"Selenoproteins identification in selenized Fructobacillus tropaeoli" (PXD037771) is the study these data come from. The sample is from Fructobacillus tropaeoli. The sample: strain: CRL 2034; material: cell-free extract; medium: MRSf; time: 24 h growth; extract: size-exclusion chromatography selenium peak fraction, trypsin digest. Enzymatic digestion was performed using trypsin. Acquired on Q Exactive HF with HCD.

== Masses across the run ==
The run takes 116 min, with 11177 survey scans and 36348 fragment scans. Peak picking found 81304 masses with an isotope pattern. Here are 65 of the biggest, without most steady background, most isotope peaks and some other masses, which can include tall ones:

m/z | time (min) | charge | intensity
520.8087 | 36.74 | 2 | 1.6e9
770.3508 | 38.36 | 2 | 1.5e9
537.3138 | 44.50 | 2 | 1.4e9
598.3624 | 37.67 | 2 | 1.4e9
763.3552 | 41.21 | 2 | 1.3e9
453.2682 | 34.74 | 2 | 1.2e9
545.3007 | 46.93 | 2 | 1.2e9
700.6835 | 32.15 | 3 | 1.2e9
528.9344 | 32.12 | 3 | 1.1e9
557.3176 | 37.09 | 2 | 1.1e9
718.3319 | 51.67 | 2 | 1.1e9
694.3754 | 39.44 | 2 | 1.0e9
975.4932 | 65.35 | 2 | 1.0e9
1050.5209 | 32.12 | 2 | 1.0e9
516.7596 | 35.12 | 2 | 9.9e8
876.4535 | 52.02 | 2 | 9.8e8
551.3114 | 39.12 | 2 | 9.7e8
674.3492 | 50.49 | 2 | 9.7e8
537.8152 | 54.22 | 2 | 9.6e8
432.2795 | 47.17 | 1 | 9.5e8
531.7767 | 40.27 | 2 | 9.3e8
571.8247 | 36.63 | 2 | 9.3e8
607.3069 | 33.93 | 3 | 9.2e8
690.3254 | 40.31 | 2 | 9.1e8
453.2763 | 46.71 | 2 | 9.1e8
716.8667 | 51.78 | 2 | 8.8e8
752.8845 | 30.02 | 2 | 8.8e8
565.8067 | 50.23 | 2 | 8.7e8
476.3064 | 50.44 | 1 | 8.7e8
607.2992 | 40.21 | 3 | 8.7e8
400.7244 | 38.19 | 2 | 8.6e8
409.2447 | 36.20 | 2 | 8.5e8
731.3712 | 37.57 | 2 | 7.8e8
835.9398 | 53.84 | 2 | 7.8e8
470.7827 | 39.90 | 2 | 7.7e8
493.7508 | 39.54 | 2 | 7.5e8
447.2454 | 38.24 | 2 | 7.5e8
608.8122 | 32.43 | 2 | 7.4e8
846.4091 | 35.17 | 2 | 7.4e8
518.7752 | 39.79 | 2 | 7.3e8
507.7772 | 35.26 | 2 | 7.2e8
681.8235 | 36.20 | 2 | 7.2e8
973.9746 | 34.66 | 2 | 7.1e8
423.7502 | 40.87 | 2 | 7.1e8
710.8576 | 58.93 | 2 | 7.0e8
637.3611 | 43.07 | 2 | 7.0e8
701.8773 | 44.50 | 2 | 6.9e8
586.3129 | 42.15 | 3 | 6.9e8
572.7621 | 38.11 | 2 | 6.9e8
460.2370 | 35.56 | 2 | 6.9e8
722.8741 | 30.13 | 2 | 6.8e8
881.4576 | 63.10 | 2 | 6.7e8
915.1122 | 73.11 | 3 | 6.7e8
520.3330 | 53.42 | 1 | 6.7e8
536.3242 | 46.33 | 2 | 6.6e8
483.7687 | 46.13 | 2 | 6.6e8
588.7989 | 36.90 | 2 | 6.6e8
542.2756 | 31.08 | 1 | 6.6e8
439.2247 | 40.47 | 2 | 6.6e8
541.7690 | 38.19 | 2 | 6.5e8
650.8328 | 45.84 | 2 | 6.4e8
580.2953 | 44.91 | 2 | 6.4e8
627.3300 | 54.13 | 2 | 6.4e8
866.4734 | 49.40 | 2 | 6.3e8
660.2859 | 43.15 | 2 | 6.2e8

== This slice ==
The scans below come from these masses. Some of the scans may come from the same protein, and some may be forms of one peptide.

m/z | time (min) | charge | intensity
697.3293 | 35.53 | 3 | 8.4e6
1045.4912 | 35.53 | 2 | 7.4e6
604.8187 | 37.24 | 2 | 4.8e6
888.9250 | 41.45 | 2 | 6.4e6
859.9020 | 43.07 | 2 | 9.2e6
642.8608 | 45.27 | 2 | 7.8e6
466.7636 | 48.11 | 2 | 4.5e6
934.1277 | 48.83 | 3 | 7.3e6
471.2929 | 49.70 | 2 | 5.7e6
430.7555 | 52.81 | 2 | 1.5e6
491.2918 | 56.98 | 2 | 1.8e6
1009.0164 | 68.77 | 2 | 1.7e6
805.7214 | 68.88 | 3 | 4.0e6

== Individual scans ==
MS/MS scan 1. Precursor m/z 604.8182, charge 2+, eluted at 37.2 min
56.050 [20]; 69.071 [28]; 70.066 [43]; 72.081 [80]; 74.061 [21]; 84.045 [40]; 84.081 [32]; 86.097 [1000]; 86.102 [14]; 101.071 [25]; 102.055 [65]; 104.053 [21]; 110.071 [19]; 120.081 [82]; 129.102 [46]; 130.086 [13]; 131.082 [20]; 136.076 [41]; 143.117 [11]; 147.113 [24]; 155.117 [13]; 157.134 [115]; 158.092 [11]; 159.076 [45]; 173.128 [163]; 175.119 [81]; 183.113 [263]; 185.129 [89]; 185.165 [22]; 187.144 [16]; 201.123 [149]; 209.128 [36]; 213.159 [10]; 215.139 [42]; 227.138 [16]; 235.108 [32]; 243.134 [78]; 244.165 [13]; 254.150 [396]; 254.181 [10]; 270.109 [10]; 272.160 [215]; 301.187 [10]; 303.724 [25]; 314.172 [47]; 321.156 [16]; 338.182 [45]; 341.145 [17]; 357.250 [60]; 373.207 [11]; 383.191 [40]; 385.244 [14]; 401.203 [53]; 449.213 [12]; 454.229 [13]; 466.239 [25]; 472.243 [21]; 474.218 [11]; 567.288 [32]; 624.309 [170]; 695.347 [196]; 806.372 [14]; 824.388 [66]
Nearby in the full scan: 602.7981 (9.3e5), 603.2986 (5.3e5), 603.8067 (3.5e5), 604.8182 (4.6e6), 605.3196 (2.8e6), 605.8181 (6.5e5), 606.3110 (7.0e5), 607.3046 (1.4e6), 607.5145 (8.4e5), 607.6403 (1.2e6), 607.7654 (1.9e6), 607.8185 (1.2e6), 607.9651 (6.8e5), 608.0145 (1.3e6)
Possible sequences: no reliable match

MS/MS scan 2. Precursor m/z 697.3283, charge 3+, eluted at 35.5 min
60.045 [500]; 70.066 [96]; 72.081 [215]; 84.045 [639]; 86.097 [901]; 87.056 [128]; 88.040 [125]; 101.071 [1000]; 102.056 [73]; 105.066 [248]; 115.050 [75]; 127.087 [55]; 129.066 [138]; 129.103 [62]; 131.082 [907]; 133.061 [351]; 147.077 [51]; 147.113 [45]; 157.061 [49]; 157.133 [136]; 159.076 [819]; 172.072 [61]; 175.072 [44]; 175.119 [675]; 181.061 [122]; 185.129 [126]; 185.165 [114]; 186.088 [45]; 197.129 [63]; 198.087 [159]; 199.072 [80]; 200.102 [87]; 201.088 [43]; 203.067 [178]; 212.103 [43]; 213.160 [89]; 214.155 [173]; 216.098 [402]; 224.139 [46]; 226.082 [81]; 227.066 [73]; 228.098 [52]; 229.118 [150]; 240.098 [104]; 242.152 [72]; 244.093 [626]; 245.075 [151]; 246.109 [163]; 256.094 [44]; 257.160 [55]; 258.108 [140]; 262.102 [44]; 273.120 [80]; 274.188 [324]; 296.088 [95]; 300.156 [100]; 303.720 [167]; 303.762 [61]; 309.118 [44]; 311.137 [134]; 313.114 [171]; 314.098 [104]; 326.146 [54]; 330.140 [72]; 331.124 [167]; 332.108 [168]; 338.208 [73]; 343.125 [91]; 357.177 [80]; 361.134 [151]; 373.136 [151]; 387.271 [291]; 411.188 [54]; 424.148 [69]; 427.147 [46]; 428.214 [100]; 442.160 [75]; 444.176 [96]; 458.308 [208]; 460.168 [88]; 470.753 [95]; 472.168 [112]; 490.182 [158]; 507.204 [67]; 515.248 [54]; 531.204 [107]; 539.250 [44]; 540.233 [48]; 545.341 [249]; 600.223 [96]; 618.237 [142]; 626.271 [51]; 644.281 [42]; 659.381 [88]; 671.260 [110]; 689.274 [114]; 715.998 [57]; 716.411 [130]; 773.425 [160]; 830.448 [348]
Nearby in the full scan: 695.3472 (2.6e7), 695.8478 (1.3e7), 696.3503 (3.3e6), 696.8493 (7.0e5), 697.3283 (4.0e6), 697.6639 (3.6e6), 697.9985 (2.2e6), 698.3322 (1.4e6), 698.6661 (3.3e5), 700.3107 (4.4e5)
Possible sequences: {"SASDEQALDQSQGGGNSALVR": "confident, 99%"}
Matched peaks:
175.12: y1
274.19: y2
387.27: y3
458.31: y4
545.34: y5
659.38: y6
716.41: y7
773.43: y8
830.45: y9
159.08: b2
246.11: b3
361.13: b4
490.18: b5
618.24: b6
689.27: b7
257.16: y2-NH3
470.75: y10-H2O 2+
228.10: b3-H2O
343.13: b4-H2O
472.17: b5-H2O
600.22: b6-H2O
671.26: b7-H2O
60.05: a1
131.08: a2
115.05: internal-GG
157.13: internal-AL-CO
172.07: internal-GN
175.07: internal-SD-CO
185.13: internal-AL
185.17: internal-LV-CO
186.09: internal-QG
198.09: internal-QS-H2O
200.10: internal-QA
203.07: internal-SD
213.16: internal-LV
216.10: internal-QS
227.07: internal-DE-H2O
229.12: internal-LD
240.10: internal-EQ-H2O
244.09: internal-DQ
245.08: internal-DE
258.11: internal-EQ
273.12: internal-SQG
300.16: internal-ALD
313.11: internal-DQS-H2O
314.10: internal-SDE-H2O
330.14: internal-SQGG
331.12: internal-DQS
332.11: internal-SDE
357.18: internal-LDQ
373.14: internal-DEQ
428.21: internal-QALD
444.18: internal-DEQA
460.17: internal-SDEQ
72.08: Imm-V
84.05: Imm-E-H2O
86.10: Imm-L/I
87.06: Imm-N
88.04: Imm-D
101.07: Imm-Q
102.06: Imm-E

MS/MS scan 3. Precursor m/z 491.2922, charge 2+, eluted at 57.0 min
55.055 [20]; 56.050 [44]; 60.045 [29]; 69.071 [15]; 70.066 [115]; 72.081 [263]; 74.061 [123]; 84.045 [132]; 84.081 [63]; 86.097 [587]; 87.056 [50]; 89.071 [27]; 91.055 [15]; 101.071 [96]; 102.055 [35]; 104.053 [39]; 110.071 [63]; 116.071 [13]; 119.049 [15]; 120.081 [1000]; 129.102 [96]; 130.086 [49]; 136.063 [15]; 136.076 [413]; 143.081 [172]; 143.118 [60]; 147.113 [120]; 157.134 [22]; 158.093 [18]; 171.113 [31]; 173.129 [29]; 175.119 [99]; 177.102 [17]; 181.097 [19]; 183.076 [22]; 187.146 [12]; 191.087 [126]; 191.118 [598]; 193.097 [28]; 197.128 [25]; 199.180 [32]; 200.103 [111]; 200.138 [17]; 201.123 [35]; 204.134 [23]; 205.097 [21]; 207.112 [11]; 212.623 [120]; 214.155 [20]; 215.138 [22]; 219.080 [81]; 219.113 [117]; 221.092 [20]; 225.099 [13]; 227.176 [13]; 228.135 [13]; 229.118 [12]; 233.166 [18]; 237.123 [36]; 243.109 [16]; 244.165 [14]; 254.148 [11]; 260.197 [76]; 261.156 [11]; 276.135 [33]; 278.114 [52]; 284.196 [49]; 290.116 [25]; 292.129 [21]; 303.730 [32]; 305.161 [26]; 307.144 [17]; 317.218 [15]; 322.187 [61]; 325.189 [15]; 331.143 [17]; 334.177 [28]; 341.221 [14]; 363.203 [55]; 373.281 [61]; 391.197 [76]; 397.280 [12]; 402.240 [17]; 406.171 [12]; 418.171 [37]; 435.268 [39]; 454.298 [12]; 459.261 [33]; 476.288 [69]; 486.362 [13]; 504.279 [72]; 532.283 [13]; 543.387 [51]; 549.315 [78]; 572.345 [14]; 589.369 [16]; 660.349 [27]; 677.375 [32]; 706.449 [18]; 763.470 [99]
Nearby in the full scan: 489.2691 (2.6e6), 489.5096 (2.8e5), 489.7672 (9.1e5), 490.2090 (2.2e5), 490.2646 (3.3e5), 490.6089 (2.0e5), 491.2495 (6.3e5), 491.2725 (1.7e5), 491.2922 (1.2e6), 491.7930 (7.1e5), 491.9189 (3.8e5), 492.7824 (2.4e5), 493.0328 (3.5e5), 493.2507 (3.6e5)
Possible sequences: {"AFGYGLLIK": "confident, 99%"}
Matched peaks:
147.11: y1
260.20: y2
373.28: y3
486.36: y4
543.39: y5
706.45: y6
763.47: y7
219.11: b2
276.14: b3
129.10: y1-H2O
130.09: y1-NH3
191.12: a2
143.12: internal-GL-CO
171.11: internal-GL
177.10: internal-FG-CO
193.10: internal-GY-CO
199.18: internal-LL-CO
205.10: internal-FG
221.09: internal-GY
227.18: internal-LL
278.11: internal-GYG
284.20: internal-GLL
334.18: internal-YGL
391.20: internal-GYGL
397.28: internal-GLLI
84.08: Imm-K-NH3
86.10: Imm-L/I
120.08: Imm-F
136.08: Imm-Y

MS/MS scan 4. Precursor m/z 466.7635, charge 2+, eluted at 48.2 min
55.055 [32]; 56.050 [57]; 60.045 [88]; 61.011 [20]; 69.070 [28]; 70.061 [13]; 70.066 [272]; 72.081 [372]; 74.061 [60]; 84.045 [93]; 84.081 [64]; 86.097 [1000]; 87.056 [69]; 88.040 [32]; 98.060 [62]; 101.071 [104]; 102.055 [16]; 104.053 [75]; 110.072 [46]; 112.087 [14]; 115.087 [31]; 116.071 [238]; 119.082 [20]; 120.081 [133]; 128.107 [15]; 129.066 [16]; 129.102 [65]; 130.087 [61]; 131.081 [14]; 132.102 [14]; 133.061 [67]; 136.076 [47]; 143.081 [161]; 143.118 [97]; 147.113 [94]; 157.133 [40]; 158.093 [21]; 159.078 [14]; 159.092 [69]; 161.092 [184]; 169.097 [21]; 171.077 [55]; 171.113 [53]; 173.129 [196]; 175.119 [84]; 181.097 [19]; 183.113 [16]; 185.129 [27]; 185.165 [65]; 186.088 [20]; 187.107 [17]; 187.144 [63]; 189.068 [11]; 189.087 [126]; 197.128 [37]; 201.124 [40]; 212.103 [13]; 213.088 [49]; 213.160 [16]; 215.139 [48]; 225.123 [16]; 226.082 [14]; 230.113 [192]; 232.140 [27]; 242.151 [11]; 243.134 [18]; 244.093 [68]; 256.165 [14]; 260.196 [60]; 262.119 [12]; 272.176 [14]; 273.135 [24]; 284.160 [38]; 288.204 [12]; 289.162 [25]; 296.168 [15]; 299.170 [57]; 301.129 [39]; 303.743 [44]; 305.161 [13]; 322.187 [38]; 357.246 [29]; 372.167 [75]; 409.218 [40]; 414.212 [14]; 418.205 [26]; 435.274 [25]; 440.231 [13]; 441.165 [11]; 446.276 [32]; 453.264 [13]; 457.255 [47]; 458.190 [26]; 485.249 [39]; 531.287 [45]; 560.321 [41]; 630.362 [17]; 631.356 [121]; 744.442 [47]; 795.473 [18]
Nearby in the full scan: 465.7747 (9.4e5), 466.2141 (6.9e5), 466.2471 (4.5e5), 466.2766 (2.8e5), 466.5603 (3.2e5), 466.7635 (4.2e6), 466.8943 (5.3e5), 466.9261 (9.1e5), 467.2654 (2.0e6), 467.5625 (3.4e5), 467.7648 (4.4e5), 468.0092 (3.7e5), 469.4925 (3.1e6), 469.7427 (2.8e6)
Possible sequences: {"STLANWIK": "confident, 99%"}
Matched peaks:
147.11: y1
260.20: y2
446.28: y3
560.32: y4
631.36: y5
744.44: y6
189.09: b2
129.10: y1-H2O
130.09: y1-NH3
171.08: b2-H2O
284.16: b3-H2O
60.05: a1
161.09: a2
299.17: internal-LAN
372.17: internal-ANW
414.21: internal-NWI
485.25: internal-LANW
74.06: Imm-T
84.08: Imm-K-NH3
86.10: Imm-L/I
87.06: Imm-N
159.09: Imm-W

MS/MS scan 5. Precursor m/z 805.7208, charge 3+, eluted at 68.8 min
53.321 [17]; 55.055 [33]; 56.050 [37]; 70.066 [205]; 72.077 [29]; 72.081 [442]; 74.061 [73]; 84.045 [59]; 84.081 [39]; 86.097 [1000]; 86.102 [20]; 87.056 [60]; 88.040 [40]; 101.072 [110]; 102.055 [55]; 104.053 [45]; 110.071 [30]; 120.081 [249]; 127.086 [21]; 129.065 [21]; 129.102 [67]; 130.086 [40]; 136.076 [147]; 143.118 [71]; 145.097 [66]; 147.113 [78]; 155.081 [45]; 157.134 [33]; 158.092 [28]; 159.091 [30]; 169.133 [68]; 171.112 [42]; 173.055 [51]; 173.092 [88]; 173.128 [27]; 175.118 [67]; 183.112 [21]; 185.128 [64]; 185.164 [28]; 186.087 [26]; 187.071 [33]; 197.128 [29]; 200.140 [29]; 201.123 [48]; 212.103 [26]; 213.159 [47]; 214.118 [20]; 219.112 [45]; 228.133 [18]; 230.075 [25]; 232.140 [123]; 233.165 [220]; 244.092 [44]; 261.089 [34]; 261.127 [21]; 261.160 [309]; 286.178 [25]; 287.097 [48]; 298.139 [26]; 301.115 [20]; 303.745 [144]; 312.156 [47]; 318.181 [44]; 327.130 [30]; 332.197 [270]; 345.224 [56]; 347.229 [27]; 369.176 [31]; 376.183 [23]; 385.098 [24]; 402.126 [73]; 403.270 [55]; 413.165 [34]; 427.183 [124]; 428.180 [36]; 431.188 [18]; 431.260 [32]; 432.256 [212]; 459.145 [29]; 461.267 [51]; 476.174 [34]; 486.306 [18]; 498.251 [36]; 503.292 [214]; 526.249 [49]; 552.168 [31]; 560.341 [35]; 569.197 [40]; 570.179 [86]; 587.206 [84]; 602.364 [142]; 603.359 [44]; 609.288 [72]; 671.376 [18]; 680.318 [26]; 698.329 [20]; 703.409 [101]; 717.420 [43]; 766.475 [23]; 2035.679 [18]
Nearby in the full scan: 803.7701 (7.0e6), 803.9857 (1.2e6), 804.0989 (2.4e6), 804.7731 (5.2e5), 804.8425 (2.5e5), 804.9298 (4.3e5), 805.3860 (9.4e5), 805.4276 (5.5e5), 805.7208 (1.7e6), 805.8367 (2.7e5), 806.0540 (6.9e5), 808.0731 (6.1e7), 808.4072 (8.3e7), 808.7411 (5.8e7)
Possible sequences: {"DGNDGQPVDDVTALADQTVASLGR via the M+1 peak": "confident, 99%"}
Matched peaks:
175.12: y1
232.14: y2
345.22: y3
432.26: y4
503.29: y5
602.36: y6
703.41: y7
173.06: b2
287.10: b3
402.13: b4
459.15: b5
587.21: b6
158.09: y1-NH3
385.10: b4-NH3
569.20: b6-H2O
570.18: b6-NH3
88.04: a1
143.12: internal-VA-CO
145.10: internal-TA-CO
155.08: internal-TA-H2O
157.13: internal-AL-CO
169.13: internal-PV-CO
171.11: internal-VA
173.09: internal-TA
173.13: internal-VT-CO
183.11: internal-VT-H2O
185.13: internal-AL
186.09: internal-GQ
187.07: internal-AD
197.13: internal-PV
201.12: internal-VT
230.08: internal-ND
244.09: internal-DQ
286.18: internal-TAL
301.12: internal-DGQ
312.16: internal-PVD
427.18: internal-PVDD
526.25: internal-PVDDV
70.07: Imm-P
72.08: Imm-V
74.06: Imm-T
84.05: Imm-Q-NH3
86.10: Imm-L/I
87.06: Imm-N
101.07: Imm-Q

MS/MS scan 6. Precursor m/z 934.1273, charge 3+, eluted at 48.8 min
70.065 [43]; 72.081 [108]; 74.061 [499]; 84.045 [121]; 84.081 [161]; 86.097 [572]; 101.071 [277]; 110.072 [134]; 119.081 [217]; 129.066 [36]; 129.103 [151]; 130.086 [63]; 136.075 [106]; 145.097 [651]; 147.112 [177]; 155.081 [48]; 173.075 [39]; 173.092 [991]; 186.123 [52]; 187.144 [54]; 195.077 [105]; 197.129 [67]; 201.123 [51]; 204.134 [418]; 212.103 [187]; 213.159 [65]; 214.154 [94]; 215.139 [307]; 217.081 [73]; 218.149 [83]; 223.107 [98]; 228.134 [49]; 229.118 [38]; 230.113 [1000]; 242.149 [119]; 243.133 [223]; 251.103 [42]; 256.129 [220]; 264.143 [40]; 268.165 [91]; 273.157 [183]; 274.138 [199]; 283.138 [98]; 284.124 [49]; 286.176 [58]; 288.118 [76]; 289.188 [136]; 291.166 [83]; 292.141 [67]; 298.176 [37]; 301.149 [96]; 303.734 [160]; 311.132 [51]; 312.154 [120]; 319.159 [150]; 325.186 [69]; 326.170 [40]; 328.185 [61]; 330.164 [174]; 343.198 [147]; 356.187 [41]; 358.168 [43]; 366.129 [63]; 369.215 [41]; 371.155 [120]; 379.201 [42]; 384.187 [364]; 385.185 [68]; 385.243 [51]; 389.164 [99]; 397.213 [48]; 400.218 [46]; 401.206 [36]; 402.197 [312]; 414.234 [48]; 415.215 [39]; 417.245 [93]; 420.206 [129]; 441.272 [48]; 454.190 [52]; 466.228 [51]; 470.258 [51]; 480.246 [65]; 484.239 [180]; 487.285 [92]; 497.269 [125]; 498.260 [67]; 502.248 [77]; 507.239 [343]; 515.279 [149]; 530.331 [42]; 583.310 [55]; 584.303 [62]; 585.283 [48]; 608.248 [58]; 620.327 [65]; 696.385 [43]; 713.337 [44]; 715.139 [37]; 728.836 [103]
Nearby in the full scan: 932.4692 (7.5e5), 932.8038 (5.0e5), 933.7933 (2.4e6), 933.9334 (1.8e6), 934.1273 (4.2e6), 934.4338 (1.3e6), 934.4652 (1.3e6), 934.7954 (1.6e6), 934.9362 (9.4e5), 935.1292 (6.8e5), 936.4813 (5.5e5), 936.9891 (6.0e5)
Possible sequences: {"TATQLSEATIVLDPGHGGSDTGAISTDGK via the M+1 peak": "fairly confident, 90%"}
Matched peaks:
147.11: y1
74.06: y1 2+
204.13: y2
319.16: y3
420.21: y4
507.24: y5
620.33: y6
728.84: y16 2+
173.09: b2
274.14: b3
402.20: b4
515.28: b5
129.10: y1-H2O
130.09: y1-NH3
186.12: y2-H2O
301.15: y3-H2O
155.08: b2-H2O
256.13: b3-H2O
384.19: b4-H2O
497.27: b5-H2O
498.26: b5-NH3
584.30: b6-H2O
585.28: b6-NH3
713.34: b7-H2O
145.10: a2
487.29: a5
129.07: internal-GA
187.14: internal-TI-CO
197.13: internal-TI-H2O
201.12: internal-LS
212.10: internal-TQ-H2O
213.16: internal-IV
214.15: internal-QL-CO
215.14: internal-TI
217.08: internal-SE
229.12: internal-LD
230.11: internal-TQ
242.15: internal-QL
268.17: internal-ATI-H2O
286.18: internal-ATI
288.12: internal-SEA
292.14: internal-PGH
312.15: internal-LSE-H2O
325.19: internal-TQL-H2O
326.17: internal-LDP
328.19: internal-VLD
330.16: internal-LSE
343.20: internal-TQL
385.24: internal-ATIV
389.16: internal-SEAT
414.23: internal-ATQL
415.22: internal-EATI
441.27: internal-IVLD
70.07: Imm-P
72.08: Imm-V
84.05: Imm-E-H2O
84.08: Imm-K-NH3
86.10: Imm-L/I
101.07: Imm-Q
110.07: Imm-H

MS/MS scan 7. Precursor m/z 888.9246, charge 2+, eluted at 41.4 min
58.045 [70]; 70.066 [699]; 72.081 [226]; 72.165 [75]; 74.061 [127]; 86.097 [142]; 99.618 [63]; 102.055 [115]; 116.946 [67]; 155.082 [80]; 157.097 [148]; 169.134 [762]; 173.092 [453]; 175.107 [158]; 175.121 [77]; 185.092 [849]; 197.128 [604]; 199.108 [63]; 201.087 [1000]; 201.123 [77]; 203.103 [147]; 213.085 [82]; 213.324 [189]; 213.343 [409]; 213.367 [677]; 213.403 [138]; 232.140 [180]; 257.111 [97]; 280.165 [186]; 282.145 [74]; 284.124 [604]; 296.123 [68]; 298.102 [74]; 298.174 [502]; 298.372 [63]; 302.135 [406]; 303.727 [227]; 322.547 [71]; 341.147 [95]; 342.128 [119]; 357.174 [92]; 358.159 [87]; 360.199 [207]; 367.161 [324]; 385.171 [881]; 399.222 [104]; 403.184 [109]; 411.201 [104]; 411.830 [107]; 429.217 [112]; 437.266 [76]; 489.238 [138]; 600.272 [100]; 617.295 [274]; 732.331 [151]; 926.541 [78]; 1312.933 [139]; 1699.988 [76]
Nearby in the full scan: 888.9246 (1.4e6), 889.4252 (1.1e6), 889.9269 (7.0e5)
Possible sequences: {"AETTPVTMTIDQEQGR": "confident, 99%"}
Matched peaks:
175.12: y1
232.14: y2
360.20: y3
489.24: y4
617.30: y5
732.33: y6
201.09: b2
302.14: b3
403.18: b4
600.27: y5-NH3
284.12: b3-H2O
385.17: b4-H2O
173.09: a2
169.13: internal-PV-CO
175.11: internal-TT-CO
185.09: internal-TT-H2O
197.13: internal-PV
199.11: internal-TP
201.12: internal-VT
203.10: internal-TT
280.17: internal-TPV-H2O
298.17: internal-TPV
399.22: internal-TTPV
429.22: internal-PVTM
70.07: Imm-P
72.08: Imm-V
74.06: Imm-T
86.10: Imm-L/I
102.06: Imm-E

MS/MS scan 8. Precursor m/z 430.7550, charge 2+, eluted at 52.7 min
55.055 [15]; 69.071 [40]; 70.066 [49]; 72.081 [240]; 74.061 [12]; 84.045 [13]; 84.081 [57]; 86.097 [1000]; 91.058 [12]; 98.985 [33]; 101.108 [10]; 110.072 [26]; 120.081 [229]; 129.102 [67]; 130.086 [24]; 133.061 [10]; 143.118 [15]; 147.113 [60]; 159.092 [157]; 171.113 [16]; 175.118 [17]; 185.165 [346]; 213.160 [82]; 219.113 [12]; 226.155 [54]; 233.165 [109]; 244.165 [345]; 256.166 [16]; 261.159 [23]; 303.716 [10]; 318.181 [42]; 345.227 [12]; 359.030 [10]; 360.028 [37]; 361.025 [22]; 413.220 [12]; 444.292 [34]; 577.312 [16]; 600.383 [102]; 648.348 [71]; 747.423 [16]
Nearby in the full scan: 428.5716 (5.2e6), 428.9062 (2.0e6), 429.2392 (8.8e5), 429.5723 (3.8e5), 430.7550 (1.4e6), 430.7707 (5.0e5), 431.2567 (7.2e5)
Possible sequences: {"IVAFWPK": "confident, 99%"}
Matched peaks:
147.11: y1
244.17: y2
577.31: y4
648.35: y5
747.42: y6
213.16: b2
129.10: y1-H2O
130.09: y1-NH3
226.16: y2-H2O
413.22: y3-NH3
185.17: a2
143.12: internal-VA-CO
171.11: internal-VA
219.11: internal-AF
318.18: internal-VAF
70.07: Imm-P
72.08: Imm-V
84.08: Imm-K-NH3
86.10: Imm-L/I
101.11: Imm-K
120.08: Imm-F
159.09: Imm-W

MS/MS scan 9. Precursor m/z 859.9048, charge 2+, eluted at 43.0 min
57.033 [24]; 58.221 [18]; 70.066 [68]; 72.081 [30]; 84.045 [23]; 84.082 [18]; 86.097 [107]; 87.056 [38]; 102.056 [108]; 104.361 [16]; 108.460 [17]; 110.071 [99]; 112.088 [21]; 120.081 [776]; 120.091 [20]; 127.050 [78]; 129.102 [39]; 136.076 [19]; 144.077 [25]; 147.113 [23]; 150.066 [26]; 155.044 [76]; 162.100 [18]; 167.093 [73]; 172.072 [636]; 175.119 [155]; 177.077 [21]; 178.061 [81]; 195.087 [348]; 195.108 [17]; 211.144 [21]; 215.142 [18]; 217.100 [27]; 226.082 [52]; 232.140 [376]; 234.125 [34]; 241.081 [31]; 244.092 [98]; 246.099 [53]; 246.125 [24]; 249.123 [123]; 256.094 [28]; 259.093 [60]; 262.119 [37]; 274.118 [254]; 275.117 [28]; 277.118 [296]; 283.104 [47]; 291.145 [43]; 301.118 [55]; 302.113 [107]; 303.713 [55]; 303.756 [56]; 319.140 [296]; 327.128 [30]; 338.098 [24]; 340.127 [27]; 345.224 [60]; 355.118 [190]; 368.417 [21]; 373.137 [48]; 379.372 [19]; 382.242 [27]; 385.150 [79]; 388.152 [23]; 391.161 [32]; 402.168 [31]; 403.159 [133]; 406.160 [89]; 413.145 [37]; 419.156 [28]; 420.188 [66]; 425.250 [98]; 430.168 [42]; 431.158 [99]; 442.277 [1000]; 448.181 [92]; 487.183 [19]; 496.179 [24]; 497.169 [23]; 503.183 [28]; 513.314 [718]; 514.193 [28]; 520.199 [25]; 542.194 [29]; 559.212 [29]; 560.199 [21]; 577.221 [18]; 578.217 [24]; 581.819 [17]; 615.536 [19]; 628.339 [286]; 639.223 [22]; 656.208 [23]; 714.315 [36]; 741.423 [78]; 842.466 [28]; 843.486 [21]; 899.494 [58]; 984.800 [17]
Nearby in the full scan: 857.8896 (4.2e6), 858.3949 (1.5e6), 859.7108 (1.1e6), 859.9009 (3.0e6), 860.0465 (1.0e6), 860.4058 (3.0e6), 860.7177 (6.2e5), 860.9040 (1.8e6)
Possible sequences: {"GNFEENEGTIDAPIGR": "confident, 99%"}
Matched peaks:
175.12: y1
232.14: y2
345.22: y3
442.28: y4
513.31: y5
628.34: y6
741.42: y7
842.47: y8
899.49: y9
172.07: b2
319.14: b3
448.18: b4
577.22: b5
425.25: y4-NH3
155.04: b2-NH3
302.11: b3-NH3
430.17: b4-H2O
431.16: b4-NH3
559.21: b5-H2O
560.20: b5-NH3
144.08: a2
291.15: a3
420.19: a4
211.14: internal-PI
226.08: internal-EN-H2O
234.13: internal-NF-CO
241.08: internal-EE-H2O
244.09: internal-EN
249.12: internal-FE-CO
259.09: internal-EE
262.12: internal-NF
277.12: internal-FE
373.14: internal-EEN
388.15: internal-FEE-H2O
391.16: internal-NFE
406.16: internal-FEE
70.07: Imm-P
84.05: Imm-E-H2O
86.10: Imm-L/I
87.06: Imm-N
102.06: Imm-E
112.09: Imm-R-NH3
120.08: Imm-F

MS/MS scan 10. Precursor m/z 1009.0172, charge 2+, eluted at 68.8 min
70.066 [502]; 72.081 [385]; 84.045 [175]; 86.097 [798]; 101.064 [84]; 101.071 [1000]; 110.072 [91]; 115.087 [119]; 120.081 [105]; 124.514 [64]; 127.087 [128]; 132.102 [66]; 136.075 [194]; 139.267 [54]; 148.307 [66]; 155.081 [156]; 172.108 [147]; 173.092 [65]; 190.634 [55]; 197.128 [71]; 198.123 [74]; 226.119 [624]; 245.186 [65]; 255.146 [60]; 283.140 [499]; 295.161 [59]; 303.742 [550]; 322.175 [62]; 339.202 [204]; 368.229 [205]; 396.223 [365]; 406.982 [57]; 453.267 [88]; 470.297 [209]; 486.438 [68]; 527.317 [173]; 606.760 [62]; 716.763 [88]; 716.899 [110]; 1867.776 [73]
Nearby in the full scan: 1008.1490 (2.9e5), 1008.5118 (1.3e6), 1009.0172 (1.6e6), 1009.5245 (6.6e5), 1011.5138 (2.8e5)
Possible sequences: unidentified

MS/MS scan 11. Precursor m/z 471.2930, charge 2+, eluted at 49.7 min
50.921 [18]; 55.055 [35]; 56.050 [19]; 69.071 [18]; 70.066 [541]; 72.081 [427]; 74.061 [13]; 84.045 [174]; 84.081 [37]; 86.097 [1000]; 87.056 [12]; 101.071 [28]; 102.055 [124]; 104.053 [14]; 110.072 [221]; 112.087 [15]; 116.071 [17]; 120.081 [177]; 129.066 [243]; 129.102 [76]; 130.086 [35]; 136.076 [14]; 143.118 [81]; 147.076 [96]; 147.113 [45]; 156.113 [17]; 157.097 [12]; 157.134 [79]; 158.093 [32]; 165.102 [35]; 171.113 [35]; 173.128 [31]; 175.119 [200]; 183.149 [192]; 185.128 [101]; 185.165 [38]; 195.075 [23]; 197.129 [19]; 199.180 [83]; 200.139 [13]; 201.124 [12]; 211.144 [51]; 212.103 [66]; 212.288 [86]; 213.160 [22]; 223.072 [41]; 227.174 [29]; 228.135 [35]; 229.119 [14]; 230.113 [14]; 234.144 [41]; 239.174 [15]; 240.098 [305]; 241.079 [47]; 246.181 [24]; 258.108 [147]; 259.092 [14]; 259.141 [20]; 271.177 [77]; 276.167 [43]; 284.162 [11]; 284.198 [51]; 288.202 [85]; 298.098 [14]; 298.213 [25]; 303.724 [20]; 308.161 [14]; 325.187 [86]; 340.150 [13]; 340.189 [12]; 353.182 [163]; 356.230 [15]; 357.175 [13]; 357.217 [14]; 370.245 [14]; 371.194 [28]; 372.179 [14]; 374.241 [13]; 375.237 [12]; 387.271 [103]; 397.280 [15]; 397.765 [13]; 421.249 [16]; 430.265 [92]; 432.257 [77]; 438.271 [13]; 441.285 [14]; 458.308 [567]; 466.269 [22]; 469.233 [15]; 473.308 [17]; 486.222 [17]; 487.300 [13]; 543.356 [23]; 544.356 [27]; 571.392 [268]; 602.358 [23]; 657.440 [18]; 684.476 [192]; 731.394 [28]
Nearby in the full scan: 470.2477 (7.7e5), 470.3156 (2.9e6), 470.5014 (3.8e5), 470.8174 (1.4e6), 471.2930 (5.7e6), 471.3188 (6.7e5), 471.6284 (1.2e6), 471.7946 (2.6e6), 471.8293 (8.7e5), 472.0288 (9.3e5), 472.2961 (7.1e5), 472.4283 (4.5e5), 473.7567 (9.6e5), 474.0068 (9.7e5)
Possible sequences: {"EQLIAVLR": "confident, 99%"}
Matched peaks:
175.12: y1
288.20: y2
387.27: y3
458.31: y4
571.39: y5
684.48: y6
258.11: b2
371.19: b3
158.09: y1-NH3
271.18: y2-NH3
370.25: y3-NH3
441.29: y4-NH3
240.10: b2-H2O
241.08: b2-NH3
353.18: b3-H2O
466.27: b4-H2O
102.06: a1
230.11: a2
143.12: internal-AV-CO
157.13: internal-IA-CO
171.11: internal-AV
185.13: internal-IA
185.17: internal-VL-CO
199.18: internal-LI-CO
213.16: internal-VL
227.17: internal-LI
284.20: internal-IAV
298.21: internal-LIA
397.28: internal-LIAV
72.08: Imm-V
84.05: Imm-E-H2O
86.10: Imm-L/I
101.07: Imm-Q
112.09: Imm-R-NH3

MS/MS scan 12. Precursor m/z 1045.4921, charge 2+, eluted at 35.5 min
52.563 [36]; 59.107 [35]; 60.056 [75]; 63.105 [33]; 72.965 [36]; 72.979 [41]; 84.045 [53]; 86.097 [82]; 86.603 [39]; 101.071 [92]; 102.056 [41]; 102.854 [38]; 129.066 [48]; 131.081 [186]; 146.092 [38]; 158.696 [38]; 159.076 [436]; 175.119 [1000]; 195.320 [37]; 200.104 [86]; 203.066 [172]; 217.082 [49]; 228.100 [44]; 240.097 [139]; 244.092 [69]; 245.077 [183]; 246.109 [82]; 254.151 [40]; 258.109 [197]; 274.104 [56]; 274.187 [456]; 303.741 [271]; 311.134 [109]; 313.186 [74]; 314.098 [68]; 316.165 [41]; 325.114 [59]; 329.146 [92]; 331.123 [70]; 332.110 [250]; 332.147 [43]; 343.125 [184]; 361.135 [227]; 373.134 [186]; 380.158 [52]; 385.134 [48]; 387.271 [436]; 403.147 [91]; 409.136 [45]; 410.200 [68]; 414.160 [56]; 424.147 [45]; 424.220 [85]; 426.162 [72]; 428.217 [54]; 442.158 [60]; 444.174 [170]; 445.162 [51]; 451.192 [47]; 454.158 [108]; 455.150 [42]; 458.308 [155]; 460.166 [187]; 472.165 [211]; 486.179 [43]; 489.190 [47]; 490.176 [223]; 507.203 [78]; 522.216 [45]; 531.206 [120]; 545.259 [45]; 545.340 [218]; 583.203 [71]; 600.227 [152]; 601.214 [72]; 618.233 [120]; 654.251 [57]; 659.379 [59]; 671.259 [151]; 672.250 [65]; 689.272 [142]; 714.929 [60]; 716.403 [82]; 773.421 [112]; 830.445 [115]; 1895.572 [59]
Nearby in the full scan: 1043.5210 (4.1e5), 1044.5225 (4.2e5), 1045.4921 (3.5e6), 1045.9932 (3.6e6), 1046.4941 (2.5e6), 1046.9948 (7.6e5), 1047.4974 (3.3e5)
Same neutral mass as scan 2, at another charge and at about the same time. The peaks in common include scan 2's y2, y3, y4, y5, y6, y7, y8 and y9.
Possible sequences: {"SASDEQALDQSQGGGNSALVR": "confident, 99%"}
Matched peaks:
175.12: y1
274.19: y2
387.27: y3
458.31: y4
545.34: y5
659.38: y6
716.40: y7
773.42: y8
830.45: y9
159.08: b2
246.11: b3
361.14: b4
490.18: b5
618.23: b6
689.27: b7
228.10: b3-H2O
343.13: b4-H2O
472.17: b5-H2O
600.23: b6-H2O
601.21: b6-NH3
671.26: b7-H2O
672.25: b7-NH3
131.08: a2
200.10: internal-QA
203.07: internal-SD
217.08: internal-DE-CO
240.10: internal-EQ-H2O
244.09: internal-DQ
245.08: internal-DE
258.11: internal-EQ
274.10: internal-ASD
311.13: internal-EQA-H2O
313.19: internal-QAL
314.10: internal-SDE-H2O
329.15: internal-EQA
331.12: internal-DQS
332.11: internal-SDE
373.13: internal-DEQ
403.15: internal-ASDE
444.17: internal-DEQA
460.17: internal-SDEQ
84.05: Imm-E-H2O
86.10: Imm-L/I
101.07: Imm-Q
102.06: Imm-E

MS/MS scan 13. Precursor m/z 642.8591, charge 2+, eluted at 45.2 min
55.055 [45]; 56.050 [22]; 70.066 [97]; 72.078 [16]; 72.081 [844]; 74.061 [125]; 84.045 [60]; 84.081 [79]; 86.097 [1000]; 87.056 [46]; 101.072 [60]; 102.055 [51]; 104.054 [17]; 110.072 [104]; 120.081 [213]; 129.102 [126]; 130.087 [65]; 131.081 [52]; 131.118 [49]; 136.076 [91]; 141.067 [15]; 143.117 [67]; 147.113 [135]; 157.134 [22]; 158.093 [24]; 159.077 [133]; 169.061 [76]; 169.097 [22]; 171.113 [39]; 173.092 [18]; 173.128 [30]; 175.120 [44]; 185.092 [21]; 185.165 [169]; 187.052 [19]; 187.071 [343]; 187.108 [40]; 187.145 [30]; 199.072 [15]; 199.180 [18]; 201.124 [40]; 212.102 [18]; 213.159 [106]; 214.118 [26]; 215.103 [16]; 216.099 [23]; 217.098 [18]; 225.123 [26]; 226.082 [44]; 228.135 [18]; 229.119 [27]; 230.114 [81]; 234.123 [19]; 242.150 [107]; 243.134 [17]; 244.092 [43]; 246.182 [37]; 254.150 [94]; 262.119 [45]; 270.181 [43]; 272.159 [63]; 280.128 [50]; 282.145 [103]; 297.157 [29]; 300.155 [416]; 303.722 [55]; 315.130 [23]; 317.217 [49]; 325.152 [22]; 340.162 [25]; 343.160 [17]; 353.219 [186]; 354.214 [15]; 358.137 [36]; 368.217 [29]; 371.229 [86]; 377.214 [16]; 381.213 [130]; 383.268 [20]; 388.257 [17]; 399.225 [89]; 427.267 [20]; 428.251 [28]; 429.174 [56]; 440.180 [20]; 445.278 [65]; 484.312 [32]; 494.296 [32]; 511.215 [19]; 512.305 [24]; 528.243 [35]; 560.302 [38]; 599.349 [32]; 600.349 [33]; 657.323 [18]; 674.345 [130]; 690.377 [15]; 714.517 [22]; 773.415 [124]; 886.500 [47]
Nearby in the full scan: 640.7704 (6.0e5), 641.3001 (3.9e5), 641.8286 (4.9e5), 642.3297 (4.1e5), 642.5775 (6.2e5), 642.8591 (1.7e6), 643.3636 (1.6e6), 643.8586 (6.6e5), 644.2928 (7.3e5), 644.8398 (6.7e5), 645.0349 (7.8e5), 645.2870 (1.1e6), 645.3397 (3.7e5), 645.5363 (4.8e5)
Possible sequences: {"EGLVLVNDQAVK": "confident, 99%"}
Matched peaks:
147.11: y1
246.18: y2
317.22: y3
445.28: y4
560.30: y5
674.35: y6
773.42: y7
886.50: y8
187.07: b2
300.16: b3
399.23: b4
512.31: b5
129.10: y1-H2O
130.09: y1-NH3
427.27: y4-H2O
428.25: y4-NH3
657.32: y6-NH3
169.06: b2-H2O
282.15: b3-H2O
381.21: b4-H2O
494.30: b5-H2O
102.06: a1
159.08: a2
272.16: a3
371.23: a4
484.31: a5
143.12: internal-GL-CO
171.11: internal-GL
185.17: internal-LV-CO
213.16: internal-LV
214.12: internal-VN
216.10: internal-DQ-CO
244.09: internal-DQ
270.18: internal-GLV
315.13: internal-DQA
358.14: internal-NDQ
383.27: internal-GLVL
429.17: internal-NDQA
72.08: Imm-V
84.05: Imm-E-H2O
84.08: Imm-K-NH3
86.10: Imm-L/I
87.06: Imm-N
101.07: Imm-Q

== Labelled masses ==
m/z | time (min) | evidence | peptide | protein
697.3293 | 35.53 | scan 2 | SASDEQALDQSQGGGNSALVR | Membrane protein involved in the export of O-antigen and teichoic acid (RfbX) (A0ABM9MRY1)
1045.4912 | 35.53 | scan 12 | SASDEQALDQSQGGGNSALVR | Membrane protein involved in the export of O-antigen and teichoic acid (RfbX) (A0ABM9MRY1)
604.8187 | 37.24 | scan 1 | unlabelled | -
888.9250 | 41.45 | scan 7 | AETTPVTMTIDQEQGR | Pseudouridine synthase (A0ABM9MME5)
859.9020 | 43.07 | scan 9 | GNFEENEGTIDAPIGR | Pseudouridine synthase (A0ABM9MME5)
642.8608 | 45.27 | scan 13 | EGLVLVNDQAVK | Pseudouridine synthase (A0ABM9MME5)
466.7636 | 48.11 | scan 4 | STLANWIK | Pseudouridine synthase (A0ABM9MME5)
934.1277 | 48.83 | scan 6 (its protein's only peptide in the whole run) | TATQLSEATIVLDPGHGGSDTGAISTDGK via the M+1 peak | N-acetylmuramoyl-L-alanine amidase (A0A3F3GXS2) (rests on one peptide)
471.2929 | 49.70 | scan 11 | EQLIAVLR | Membrane protein involved in the export of O-antigen and teichoic acid (RfbX) (A0ABM9MRY1)
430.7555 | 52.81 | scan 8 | IVAFWPK | Membrane protein involved in the export of O-antigen and teichoic acid (RfbX) (A0ABM9MRY1)
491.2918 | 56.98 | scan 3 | AFGYGLLIK | Membrane protein involved in the export of O-antigen and teichoic acid (RfbX) (A0ABM9MRY1)
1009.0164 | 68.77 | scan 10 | unlabelled | -
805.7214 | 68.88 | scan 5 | DGNDGQPVDDVTALADQTVASLGR via the M+1 peak | Membrane protein involved in the export of O-antigen and teichoic acid (RfbX) (A0ABM9MRY1)

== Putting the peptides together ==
- Scans 2, 3, 5, 8, 11 and 12: 5 peptides of Membrane protein involved in the export of O-antigen and teichoic acid (RfbX) (R53137_KAKDMLNK_00529, A0ABM9MRY1). These scans cover residues 48-54, 107-151, 509-516 and 586-594 of its 717 residues.
- Scans 4, 7, 9 and 13: 4 peptides of Pseudouridine synthase (R53137_KAKDMLNK_00151, A0ABM9MME5). These scans cover residues 2-17, 32-51 and 176-191 of its 308 residues.